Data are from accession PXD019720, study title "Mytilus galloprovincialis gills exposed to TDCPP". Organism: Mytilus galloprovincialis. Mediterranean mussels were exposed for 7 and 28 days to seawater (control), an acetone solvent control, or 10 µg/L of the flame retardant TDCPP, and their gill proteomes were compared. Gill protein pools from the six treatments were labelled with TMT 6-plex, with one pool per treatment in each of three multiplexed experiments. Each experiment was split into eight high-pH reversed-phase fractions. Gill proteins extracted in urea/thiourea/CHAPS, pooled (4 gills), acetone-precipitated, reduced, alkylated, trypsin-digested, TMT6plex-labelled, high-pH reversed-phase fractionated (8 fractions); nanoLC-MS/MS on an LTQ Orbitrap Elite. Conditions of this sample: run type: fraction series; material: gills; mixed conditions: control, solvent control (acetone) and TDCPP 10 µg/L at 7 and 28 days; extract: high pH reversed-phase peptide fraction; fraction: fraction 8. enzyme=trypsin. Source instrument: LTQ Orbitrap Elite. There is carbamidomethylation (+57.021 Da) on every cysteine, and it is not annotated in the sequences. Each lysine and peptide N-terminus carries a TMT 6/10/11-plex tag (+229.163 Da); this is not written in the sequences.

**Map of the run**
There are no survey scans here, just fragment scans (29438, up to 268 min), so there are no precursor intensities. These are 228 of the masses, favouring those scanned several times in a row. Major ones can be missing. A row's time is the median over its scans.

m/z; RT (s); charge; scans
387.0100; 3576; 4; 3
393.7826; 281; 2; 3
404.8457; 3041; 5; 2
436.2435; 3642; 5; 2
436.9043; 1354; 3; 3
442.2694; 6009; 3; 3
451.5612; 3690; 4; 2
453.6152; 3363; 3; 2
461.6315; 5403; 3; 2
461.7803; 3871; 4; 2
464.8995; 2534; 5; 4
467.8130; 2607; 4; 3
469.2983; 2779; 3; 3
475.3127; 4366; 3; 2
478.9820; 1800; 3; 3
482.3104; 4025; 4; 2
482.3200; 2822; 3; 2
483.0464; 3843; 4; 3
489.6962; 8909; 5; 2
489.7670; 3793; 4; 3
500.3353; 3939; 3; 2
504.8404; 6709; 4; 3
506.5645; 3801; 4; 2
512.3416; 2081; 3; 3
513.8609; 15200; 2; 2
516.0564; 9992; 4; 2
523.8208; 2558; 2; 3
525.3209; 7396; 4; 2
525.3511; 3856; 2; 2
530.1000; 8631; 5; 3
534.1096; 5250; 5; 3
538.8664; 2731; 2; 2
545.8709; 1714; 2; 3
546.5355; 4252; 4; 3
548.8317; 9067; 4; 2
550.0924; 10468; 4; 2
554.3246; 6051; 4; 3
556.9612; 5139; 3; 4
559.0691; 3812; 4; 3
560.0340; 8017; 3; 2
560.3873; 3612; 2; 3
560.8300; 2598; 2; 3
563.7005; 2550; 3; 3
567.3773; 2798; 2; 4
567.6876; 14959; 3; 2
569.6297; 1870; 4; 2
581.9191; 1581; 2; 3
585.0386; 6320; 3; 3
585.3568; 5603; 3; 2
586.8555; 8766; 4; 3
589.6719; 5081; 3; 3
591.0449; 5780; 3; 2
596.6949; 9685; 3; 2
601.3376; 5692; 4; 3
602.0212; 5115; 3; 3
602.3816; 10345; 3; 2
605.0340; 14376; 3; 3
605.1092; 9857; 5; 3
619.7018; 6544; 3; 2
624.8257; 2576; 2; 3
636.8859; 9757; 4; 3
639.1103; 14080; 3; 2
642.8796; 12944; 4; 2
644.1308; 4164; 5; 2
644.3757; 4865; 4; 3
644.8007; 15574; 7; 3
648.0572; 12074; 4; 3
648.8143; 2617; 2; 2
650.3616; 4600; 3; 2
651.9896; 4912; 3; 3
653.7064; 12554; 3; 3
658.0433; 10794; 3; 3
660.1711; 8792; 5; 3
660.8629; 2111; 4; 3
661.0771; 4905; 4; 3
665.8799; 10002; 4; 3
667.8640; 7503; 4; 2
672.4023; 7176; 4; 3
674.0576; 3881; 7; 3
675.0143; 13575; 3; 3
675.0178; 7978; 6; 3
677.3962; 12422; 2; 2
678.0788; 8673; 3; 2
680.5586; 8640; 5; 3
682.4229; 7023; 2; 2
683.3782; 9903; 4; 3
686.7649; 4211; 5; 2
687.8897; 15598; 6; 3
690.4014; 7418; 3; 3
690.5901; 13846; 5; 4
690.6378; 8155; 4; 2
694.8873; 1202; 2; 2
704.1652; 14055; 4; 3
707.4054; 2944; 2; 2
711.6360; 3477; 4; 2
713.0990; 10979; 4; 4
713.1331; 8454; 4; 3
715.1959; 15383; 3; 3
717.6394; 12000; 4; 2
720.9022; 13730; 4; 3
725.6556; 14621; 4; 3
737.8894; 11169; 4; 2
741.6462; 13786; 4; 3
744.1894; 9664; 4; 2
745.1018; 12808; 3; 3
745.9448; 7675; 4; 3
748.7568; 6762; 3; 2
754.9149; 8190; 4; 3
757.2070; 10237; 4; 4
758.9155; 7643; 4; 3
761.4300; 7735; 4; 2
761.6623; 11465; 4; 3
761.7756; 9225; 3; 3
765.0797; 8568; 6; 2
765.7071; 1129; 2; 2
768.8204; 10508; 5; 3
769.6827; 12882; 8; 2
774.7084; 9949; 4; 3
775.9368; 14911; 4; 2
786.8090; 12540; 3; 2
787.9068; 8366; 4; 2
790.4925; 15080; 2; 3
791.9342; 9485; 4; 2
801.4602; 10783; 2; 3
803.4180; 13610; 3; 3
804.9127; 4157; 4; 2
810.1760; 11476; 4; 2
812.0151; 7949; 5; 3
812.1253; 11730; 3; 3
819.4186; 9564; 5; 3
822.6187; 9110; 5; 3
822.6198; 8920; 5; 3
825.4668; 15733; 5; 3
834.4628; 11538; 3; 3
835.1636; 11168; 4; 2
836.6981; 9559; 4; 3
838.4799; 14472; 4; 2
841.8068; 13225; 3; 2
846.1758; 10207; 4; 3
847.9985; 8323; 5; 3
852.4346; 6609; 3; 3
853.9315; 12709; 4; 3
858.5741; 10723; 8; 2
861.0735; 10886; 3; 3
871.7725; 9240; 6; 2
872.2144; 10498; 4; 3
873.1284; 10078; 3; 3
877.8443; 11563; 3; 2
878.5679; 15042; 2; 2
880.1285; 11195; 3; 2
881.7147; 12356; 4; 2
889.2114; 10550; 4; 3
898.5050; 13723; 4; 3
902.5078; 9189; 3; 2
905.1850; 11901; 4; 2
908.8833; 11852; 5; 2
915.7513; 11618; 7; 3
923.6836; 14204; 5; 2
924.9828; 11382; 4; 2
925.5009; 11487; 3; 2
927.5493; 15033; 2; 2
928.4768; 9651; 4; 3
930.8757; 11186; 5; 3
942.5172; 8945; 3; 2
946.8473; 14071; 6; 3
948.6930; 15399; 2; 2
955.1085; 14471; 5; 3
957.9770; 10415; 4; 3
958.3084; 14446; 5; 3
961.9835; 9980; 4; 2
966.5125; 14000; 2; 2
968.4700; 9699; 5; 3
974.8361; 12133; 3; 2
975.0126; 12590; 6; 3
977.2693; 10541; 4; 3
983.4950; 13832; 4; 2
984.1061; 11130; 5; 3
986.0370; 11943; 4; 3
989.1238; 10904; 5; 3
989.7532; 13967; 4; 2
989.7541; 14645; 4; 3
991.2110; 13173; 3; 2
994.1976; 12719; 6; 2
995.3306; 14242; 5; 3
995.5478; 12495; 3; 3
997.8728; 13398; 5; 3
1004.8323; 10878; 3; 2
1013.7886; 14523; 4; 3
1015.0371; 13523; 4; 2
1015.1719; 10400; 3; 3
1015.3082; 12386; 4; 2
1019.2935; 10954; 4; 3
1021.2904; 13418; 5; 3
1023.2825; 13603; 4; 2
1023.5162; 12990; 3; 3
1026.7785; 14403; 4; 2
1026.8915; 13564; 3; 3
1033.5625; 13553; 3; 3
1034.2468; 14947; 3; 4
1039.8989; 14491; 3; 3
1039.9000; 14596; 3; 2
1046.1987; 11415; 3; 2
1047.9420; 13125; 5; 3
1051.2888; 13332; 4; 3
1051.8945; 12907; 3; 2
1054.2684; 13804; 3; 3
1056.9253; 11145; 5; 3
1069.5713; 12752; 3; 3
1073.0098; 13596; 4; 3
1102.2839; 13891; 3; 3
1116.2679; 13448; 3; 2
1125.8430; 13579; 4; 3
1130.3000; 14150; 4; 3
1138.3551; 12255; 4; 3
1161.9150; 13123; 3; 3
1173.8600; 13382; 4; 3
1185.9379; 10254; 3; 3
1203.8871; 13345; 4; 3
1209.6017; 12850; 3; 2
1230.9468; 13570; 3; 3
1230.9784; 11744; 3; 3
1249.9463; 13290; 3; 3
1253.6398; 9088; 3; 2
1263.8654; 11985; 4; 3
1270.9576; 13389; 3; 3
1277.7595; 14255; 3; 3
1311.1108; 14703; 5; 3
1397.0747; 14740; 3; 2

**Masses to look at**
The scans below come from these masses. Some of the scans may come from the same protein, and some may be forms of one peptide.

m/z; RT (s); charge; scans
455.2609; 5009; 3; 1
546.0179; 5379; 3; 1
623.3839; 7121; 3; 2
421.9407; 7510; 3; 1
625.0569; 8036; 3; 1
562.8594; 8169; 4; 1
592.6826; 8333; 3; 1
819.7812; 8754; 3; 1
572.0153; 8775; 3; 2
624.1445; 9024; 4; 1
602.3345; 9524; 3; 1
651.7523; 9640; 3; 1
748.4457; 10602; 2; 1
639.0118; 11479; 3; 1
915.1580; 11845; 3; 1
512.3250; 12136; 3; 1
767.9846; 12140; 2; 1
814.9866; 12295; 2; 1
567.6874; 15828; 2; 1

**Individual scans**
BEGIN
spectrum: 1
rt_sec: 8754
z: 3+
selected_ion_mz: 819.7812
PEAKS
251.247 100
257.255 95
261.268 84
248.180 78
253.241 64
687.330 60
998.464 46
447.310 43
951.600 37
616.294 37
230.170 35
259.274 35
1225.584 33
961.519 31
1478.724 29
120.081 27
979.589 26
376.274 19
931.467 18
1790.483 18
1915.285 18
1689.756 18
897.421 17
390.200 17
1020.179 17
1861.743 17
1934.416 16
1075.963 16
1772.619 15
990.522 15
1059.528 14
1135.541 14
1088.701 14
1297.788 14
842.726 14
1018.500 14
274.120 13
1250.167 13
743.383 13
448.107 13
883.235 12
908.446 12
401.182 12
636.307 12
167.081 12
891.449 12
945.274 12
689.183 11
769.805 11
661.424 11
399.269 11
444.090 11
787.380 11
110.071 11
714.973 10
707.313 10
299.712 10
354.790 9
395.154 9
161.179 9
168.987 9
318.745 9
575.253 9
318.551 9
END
Call: KTAGYPGVNITNFTSSWR
How sure: good, 90%
Identified fragments: y8+ (998.464); a5+ (951.600); whole tag (230.170); y10+ (1225.584); y13+ (1478.724); immonium F (120.081); b5+ (979.589); y7+ (897.421); y5+ (636.307)

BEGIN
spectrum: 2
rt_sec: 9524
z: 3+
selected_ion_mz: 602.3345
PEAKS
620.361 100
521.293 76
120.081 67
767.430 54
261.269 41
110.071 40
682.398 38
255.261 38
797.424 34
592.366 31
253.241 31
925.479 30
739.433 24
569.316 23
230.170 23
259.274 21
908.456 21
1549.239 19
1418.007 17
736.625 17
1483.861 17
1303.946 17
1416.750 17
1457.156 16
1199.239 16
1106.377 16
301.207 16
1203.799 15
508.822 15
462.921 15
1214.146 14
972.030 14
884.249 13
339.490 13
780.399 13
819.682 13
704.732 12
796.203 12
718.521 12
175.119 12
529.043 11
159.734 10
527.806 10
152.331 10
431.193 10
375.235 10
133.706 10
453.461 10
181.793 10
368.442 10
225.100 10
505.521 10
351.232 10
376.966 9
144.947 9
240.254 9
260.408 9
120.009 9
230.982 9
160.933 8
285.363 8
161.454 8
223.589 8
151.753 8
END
Call: AYGVFLQDLGHSLR
How sure: firm, 99%
Identified fragments: b4+ (620.361); b3+ (521.293); immonium F (120.081); b5+ (767.430); immonium H (110.071); y6+ (682.398); y7+ (797.424); a4+ (592.366); y8+ (925.479); a5+ (739.433); y5+ (569.316); whole tag (230.170); y8-NH3+ (908.456); b1+ (301.207); y7-NH3+ (780.399); y1+ (175.119); y3+ (375.235); int HS (225.100)

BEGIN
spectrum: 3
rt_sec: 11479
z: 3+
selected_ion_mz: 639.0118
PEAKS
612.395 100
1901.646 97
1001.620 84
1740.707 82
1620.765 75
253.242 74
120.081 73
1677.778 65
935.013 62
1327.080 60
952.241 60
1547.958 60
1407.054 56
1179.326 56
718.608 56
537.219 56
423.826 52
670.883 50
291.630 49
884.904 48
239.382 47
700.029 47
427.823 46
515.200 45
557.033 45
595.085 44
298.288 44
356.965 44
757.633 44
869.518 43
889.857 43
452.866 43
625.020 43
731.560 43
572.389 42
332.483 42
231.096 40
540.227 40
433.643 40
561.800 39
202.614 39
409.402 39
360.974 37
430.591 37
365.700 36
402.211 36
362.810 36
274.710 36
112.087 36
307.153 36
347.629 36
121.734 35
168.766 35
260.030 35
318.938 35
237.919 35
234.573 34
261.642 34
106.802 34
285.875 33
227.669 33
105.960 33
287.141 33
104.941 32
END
Call: no confident match

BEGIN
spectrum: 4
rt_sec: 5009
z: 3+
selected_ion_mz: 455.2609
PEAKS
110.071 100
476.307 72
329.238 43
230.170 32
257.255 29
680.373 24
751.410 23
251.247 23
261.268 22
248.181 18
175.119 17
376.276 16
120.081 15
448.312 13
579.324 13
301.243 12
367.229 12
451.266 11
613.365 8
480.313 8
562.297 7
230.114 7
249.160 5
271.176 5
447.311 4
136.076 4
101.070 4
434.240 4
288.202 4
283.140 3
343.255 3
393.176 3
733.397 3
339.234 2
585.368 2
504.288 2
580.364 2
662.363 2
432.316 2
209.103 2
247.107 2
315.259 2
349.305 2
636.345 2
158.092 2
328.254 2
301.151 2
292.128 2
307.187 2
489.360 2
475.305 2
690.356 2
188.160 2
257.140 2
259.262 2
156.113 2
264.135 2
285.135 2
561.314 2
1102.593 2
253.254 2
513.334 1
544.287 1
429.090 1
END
Call: VFHATQYIR
How sure: firm, 99%
Identified fragments: immonium H (110.071); b2+ (476.307); b1+ (329.238); whole tag (230.170); y5+ (680.373); y6+ (751.410); y1+ (175.119); immonium F (120.081); a2+ (448.312); y4+ (579.324); a1+ (301.243); y3+ (451.266); b3+ (613.365); y4-NH3+ (562.297); int TQ (230.114); y2-NH3+ (271.176); immonium Y (136.076); immonium Q (101.070); y3-NH3+ (434.240); y2+ (288.202); int ATQ-H2O (283.140); int TQY (393.176); y6-H2O+ (733.397); a3+ (585.368); y5-H2O+ (662.363); int HA (209.103); y1-NH3+ (158.092); int ATQ (301.151); int QY (292.128); b3++ (307.187); int FH-CO (257.140); int QY-CO (264.135); int FH (285.135); y4-H2O+ (561.314)

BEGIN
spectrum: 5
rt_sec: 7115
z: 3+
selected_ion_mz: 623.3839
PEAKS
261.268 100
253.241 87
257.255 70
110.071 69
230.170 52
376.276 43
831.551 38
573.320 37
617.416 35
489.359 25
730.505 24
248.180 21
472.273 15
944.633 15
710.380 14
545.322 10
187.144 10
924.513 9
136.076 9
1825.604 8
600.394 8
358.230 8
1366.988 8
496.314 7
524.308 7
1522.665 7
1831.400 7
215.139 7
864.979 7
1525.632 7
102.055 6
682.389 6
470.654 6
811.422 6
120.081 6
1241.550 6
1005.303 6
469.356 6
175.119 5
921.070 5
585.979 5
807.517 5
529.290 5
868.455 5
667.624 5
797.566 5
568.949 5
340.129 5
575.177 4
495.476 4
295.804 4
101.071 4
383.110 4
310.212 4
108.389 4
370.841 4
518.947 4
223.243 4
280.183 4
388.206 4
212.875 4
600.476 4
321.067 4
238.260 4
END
Call: QNTHTLLTLQLK
How sure: firm, 99%
Identified fragments: immonium H (110.071); whole tag (230.170); y1+ (376.276); y5+ (831.551); b3+ (573.320); y3+ (617.416); y2+ (489.359); y4+ (730.505); b2+ (472.273); y6+ (944.633); b4+ (710.380); a3+ (545.322); b6+ (924.513); y3-NH3+ (600.394); b1+ (358.230); a4+ (682.389); b5+ (811.422); immonium Q (101.071)

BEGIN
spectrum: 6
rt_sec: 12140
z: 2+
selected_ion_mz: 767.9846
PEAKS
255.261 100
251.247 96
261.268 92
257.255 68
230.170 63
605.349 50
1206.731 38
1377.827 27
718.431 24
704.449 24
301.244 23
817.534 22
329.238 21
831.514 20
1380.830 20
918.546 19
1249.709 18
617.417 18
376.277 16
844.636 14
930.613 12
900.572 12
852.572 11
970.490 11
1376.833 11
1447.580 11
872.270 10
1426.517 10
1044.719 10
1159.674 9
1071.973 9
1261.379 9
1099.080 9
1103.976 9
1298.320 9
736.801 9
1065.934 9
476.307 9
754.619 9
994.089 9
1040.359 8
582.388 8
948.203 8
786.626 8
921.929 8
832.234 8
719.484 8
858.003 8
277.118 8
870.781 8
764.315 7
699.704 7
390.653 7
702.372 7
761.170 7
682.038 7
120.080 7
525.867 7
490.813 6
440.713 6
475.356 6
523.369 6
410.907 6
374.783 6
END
Call: VFELLSQLK
How sure: firm, 99%
Identified fragments: whole tag (230.170); b3+ (605.349); y8+ (1206.731); b4+ (718.431); y4+ (704.449); a1+ (301.244); y5+ (817.534); b1+ (329.238); b5+ (831.514); b6+ (918.546); y3+ (617.417); y1+ (376.277); y6+ (930.613); b2+ (476.307); immonium F (120.080)

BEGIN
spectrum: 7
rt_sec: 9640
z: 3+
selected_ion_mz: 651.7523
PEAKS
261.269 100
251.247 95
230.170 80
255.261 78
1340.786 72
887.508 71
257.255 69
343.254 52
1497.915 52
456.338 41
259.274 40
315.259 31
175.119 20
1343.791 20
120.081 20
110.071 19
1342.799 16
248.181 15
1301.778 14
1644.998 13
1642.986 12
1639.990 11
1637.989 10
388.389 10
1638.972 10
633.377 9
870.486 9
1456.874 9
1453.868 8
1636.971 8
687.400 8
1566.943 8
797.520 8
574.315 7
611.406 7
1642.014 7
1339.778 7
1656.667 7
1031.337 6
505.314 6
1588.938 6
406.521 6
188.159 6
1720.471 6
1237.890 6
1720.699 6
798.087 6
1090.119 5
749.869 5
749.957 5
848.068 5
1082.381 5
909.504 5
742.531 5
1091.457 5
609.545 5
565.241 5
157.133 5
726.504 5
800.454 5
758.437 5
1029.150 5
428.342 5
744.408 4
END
Call: ILPVGKPAIGNFLR
How sure: good, 90%
Identified fragments: whole tag (230.170); y8+ (887.508); b1+ (343.254); y12+ (1497.915); b2+ (456.338); a1+ (315.259); y1+ (175.119); immonium F (120.081); y10+ (1301.778); y8-NH3+ (870.486); int PVGK (611.406); a2+ (428.342)

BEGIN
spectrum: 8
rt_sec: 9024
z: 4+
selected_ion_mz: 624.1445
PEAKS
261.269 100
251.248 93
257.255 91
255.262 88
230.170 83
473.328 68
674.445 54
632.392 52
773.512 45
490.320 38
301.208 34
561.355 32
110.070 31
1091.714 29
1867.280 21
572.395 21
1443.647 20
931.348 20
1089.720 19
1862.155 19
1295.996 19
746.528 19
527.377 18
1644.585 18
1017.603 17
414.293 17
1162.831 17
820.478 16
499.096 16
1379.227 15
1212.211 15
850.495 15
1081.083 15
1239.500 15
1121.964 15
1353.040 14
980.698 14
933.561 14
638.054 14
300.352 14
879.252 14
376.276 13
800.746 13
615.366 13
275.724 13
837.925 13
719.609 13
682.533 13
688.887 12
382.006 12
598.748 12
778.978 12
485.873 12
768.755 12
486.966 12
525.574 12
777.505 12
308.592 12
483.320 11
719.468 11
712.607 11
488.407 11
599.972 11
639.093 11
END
Call: KKFENLLTSLAANK
How sure: fair, 80%
Identified fragments: whole tag (230.170); y4+ (632.392); y2+ (490.320); y3+ (561.355); b10+ (1862.155); y7+ (933.561); y1+ (376.276); y4-NH3+ (615.366); b6+++ (483.320)

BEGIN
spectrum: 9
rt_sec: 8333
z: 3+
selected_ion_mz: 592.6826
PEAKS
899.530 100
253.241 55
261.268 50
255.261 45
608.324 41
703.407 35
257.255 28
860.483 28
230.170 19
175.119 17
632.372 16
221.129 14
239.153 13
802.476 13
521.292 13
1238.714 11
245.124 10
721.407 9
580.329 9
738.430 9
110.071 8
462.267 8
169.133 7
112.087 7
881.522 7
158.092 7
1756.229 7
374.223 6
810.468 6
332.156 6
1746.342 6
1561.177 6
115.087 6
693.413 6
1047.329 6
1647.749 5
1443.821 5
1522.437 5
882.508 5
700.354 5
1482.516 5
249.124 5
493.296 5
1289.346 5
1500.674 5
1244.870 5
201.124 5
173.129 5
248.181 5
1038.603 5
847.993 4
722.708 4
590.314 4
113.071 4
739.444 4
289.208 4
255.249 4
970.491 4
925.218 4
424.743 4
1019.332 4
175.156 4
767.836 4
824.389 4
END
Call: SGFSLRPVAGLLSSR
How sure: firm, 99%
Identified fragments: y9+ (899.530); b4+ (608.324); y7+ (703.407); b6-NH3+ (860.483); whole tag (230.170); y1+ (175.119); y6+ (632.372); y8+ (802.476); b3+ (521.292); y12-NH3+ (1238.714); y2-NH3+ (245.124); b5+ (721.407); a4+ (580.329); y4+ (462.267); immonium R-NH3 (112.087); y9-H2O+ (881.522); y1-NH3+ (158.092); b2+ (374.223); y3-NH3+ (332.156); a5+ (693.413); y9-NH3+ (882.508); a3+ (493.296); int SL (201.124); int SL-CO (173.129); y10-NH3+ (1038.603); b4-H2O+ (590.314); a1+ (289.208)

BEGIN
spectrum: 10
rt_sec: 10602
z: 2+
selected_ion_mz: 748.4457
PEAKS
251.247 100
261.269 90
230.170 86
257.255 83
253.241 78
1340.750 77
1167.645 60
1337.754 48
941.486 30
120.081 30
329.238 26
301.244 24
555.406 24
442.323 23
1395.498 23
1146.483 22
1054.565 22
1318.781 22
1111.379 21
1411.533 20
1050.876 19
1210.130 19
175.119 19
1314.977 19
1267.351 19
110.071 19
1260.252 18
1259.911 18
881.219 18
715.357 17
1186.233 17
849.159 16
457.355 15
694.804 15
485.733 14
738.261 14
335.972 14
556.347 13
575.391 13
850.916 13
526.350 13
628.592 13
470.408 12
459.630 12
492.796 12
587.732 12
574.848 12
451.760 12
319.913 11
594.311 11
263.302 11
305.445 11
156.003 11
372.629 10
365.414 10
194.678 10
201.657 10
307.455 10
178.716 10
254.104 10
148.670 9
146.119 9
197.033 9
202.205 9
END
Call: VLLATGAFTAFR
How sure: tentative, 55%
Identified fragments: whole tag (230.170); y11+ (1167.645); y9+ (941.486); immonium F (120.081); b1+ (329.238); a1+ (301.244); b3+ (555.406); b2+ (442.323); y10+ (1054.565); y1+ (175.119)

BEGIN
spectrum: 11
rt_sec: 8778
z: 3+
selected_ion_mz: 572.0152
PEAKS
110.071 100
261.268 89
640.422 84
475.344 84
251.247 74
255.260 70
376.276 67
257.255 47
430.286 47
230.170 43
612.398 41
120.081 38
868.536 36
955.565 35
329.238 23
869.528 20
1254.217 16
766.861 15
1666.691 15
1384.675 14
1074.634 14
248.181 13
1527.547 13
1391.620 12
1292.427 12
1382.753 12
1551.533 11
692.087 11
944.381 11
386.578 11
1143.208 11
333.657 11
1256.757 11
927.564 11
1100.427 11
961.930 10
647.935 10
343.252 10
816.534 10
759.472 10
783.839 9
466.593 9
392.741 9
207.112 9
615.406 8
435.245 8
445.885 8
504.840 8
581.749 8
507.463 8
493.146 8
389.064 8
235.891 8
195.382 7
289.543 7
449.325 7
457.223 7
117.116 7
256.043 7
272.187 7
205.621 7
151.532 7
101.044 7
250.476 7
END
Call: VTPLLDSFHVK
How sure: firm, 99%
Identified fragments: immonium H (110.071); b4+ (640.422); y2+ (475.344); y1+ (376.276); b2+ (430.286); whole tag (230.170); y3+ (612.398); immonium F (120.081); b6+ (868.536); b7+ (955.565); b1+ (329.238); y4+ (759.472)

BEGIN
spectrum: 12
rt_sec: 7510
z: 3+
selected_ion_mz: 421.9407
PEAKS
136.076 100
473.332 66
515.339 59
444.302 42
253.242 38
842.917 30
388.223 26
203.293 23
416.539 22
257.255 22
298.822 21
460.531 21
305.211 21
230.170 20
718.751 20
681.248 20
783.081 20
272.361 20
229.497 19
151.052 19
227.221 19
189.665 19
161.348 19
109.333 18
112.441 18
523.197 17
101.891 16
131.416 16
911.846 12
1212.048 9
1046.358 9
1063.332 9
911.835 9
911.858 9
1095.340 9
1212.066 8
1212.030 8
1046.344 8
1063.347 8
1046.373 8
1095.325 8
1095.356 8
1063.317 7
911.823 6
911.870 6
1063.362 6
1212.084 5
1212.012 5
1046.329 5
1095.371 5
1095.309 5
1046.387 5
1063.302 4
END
Call: LTALYPK
How sure: fair, 70%
Identified fragments: immonium Y (136.076); y2+ (473.332); b3+ (515.339); b2+ (444.302); whole tag (230.170)

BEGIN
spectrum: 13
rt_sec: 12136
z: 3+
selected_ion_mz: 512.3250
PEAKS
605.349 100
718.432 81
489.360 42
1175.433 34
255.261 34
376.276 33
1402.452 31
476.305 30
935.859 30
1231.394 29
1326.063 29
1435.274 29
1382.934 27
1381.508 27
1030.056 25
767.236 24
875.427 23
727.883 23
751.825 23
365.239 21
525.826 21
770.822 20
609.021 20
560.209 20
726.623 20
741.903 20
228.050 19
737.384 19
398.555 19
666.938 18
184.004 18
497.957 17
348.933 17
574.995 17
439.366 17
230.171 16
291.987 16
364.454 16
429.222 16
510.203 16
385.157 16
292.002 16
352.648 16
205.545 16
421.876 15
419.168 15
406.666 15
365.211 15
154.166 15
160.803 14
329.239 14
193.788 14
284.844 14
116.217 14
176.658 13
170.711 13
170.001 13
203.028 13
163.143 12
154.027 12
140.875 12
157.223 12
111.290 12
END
The same neutral mass as scan 6, in a different charge state and at about the same time. Shared peaks include scan 6's b1+, b2+, b3+, b4+ and y1+.
Call: VFELLSQLK
How sure: firm, 98%
Identified fragments: b3+ (605.349); b4+ (718.432); y2+ (489.360); y1+ (376.276); b2+ (476.305); whole tag (230.171); b1+ (329.239)

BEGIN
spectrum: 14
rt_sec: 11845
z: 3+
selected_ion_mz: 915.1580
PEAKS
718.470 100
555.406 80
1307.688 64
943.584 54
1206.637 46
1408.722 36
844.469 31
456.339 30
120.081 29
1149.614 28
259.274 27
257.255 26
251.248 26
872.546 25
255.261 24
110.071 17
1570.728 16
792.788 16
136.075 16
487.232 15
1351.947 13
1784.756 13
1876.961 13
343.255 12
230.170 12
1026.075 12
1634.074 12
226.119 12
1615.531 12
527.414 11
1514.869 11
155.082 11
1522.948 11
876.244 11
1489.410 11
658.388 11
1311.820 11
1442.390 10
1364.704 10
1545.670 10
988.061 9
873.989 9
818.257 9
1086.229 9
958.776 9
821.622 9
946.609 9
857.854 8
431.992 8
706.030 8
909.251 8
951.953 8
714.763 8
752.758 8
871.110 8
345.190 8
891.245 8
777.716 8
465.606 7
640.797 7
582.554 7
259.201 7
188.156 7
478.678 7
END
Call: LLVYPGAFNMTTGPAHWELLQR
How sure: firm, 99%
Identified fragments: b4+ (718.470); b3+ (555.406); y11+ (1307.688); b7+ (943.584); y10+ (1206.637); y12+ (1408.722); y6+ (844.469); b2+ (456.339); immonium F (120.081); y9+ (1149.614); b6+ (872.546); immonium H (110.071); immonium Y (136.075); int PGAFN (487.232); b1+ (343.255); whole tag (230.170); int PGA (226.119); a3+ (527.414); int PG (155.082); y5+ (658.388)

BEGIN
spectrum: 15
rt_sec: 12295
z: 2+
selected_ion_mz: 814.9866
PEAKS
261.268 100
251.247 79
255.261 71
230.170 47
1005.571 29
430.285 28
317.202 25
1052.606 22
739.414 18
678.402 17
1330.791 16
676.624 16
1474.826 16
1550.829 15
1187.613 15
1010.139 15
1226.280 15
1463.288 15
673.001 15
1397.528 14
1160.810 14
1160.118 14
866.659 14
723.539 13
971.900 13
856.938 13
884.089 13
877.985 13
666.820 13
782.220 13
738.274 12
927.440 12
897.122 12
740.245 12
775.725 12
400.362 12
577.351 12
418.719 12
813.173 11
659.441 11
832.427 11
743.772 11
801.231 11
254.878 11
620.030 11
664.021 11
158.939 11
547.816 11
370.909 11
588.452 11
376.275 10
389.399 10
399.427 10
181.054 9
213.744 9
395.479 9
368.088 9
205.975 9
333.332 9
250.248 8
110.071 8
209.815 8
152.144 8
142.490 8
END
Call: SLFTVLDTFK
How sure: good, 90%
Identified fragments: whole tag (230.170); b7+ (1005.571); b2+ (430.285); b1+ (317.202); y7+ (1052.606); y4+ (739.414); b4+ (678.402); b3+ (577.351); y1+ (376.275)

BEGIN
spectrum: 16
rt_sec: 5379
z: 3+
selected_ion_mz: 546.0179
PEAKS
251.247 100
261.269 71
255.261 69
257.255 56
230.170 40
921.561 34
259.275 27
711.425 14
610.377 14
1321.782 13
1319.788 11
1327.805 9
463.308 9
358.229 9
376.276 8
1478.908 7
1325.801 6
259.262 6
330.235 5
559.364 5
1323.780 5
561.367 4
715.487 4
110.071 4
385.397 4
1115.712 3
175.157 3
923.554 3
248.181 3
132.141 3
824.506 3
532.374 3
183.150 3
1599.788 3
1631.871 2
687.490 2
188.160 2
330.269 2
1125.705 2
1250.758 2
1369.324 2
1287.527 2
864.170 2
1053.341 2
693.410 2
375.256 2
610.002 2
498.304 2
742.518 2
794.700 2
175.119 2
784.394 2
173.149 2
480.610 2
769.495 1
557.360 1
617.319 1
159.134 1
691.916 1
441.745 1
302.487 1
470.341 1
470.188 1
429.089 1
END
Call: QKPITFSK
How sure: firm, 99%
Identified fragments: whole tag (230.170); y6+ (921.561); y4+ (711.425); y3+ (610.377); y2+ (463.308); b1+ (358.229); y1+ (376.276); a1+ (330.235); b2+ (715.487); y5+ (824.506); a2+ (687.490); y4-H2O+ (693.410)

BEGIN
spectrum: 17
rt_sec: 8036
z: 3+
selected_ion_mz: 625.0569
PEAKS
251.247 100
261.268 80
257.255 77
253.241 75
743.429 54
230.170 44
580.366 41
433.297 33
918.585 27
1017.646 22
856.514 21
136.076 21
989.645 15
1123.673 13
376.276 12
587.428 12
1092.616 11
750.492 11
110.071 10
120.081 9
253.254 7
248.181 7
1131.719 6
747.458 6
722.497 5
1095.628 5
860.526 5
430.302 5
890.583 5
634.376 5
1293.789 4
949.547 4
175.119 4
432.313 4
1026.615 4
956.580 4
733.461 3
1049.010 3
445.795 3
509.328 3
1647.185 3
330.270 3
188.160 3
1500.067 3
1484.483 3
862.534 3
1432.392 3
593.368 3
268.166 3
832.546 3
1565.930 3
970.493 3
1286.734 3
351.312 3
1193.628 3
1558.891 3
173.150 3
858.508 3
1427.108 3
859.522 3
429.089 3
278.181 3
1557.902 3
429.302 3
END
Call: KYPAVIYFGK
How sure: firm, 99%
Identified fragments: y4+ (743.429); whole tag (230.170); y3+ (580.366); y2+ (433.297); b4+ (918.585); b5+ (1017.646); y5+ (856.514); immonium Y (136.076); y8+ (1123.673); y1+ (376.276); b1+ (587.428); b2+ (750.492); immonium F (120.081); a2+ (722.497); a4+ (890.583); b7+ (1293.789); y7+ (1026.615); b2-NH3+ (733.461); b5++ (509.328); int PAV (268.166); y9+ (1286.734)

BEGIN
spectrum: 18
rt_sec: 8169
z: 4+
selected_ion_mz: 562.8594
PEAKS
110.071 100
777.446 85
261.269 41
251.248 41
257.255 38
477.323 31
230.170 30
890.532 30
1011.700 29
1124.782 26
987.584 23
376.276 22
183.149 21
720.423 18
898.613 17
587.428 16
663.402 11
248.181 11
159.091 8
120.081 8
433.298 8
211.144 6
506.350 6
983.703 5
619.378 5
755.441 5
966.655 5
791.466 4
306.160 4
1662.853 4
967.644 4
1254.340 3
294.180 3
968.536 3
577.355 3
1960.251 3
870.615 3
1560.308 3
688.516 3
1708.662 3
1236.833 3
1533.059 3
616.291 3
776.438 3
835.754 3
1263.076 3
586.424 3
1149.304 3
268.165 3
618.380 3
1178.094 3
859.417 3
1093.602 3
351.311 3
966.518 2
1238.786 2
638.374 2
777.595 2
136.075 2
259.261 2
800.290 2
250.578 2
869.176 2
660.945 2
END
Call: KPTLLLHPLGGWTK
How sure: firm, 99%
Identified fragments: immonium H (110.071); y5+ (777.446); y2+ (477.323); whole tag (230.170); y6+ (890.532); b5+ (1011.700); b6+ (1124.782); y7+ (987.584); y1+ (376.276); int PL-CO (183.149); y4+ (720.423); b4+ (898.613); b1+ (587.428); y3+ (663.402); immonium W (159.091); int PL (211.144); b5++ (506.350); a5+ (983.703); a4+ (870.615); int PLG (268.165)

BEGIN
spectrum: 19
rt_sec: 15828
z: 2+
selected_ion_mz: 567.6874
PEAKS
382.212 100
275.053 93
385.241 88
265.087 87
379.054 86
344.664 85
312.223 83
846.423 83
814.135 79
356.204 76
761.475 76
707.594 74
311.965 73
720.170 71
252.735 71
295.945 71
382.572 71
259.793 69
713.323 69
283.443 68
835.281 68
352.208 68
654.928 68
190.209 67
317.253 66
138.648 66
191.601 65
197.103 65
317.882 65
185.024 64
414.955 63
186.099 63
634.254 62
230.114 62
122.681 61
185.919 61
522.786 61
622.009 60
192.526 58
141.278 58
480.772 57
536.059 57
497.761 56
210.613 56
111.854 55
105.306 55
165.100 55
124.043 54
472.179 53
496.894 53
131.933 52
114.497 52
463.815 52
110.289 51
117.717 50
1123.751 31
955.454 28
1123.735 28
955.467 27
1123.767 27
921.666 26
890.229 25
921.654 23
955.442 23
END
Call: unidentified

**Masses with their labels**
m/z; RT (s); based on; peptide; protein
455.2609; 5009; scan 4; VFHATQYIR; phenylalanine 4-monooxygenase (A0A8B6G0G5)
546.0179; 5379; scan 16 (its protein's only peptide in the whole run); QKPITFSK; Protein phosphatase 1 regulatory subunit 32 (A0A8B6DUH0) (rests on one peptide)
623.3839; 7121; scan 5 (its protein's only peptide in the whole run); QNTHTLLTLQLK; Coiled-coil domain-containing protein 39 (A0A8B6DXB5) (rests on one peptide)
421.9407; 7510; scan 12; LTALYPK (uncertain); phenylalanine 4-monooxygenase (A0A8B6G0G5), if the peptide is right
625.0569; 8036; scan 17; KYPAVIYFGK; FAD dependent oxidoreductase domain-containing protein (A0A8B6E619)
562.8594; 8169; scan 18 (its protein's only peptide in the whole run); KPTLLLHPLGGWTK; 3'-phosphoadenosine 5'-phosphosulfate synthase (A0A8B6E9E5) (rests on one peptide)
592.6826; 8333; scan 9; SGFSLRPVAGLLSSR; phenylalanine 4-monooxygenase (A0A8B6G0G5)
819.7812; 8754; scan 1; KTAGYPGVNITNFTSSWR; Spectrin beta (A0A8B6F9T9)
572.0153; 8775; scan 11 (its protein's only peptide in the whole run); VTPLLDSFHVK; DUF1330 domain-containing protein (A0A8B6EC95) (rests on one peptide)
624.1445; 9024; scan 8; KKFENLLTSLAANK (uncertain); Spectrin beta (A0A8B6F9T9), if the peptide is right
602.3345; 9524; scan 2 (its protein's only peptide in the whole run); AYGVFLQDLGHSLR; Thioredoxin peroxidase (A0A8B6GQK5) (rests on one peptide)
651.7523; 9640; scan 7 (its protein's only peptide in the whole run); ILPVGKPAIGNFLR; Dipeptidyl-peptidase III (A0A8B6BU86) (rests on one peptide)
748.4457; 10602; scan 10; VLLATGAFTAFR (uncertain); FAD dependent oxidoreductase domain-containing protein (A0A8B6E619), if the peptide is right
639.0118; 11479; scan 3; no label; -
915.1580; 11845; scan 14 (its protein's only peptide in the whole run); LLVYPGAFNMTTGPAHWELLQR; omega-amidase (A0A8B6EJM8) (rests on one peptide)
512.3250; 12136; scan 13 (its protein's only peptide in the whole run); VFELLSQLK; Acidic leucine-rich nuclear phosphoprotein 32 family member A/C/D (A0A8B6EAG8) (rests on one peptide)
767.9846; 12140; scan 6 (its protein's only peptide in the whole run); VFELLSQLK; Acidic leucine-rich nuclear phosphoprotein 32 family member A/C/D (A0A8B6EAG8) (rests on one peptide)
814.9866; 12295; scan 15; SLFTVLDTFK; MICOS complex subunit (A0A8B6DVZ6)
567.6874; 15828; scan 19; no label; -

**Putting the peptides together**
- Scans 4 and 9: 2 peptides of phenylalanine 4-monooxygenase (MGAL_10B034355, A0A8B6G0G5). These scans cover residues 210-224 and 234-242 of its 428 residues. Scan 12 may belong here too.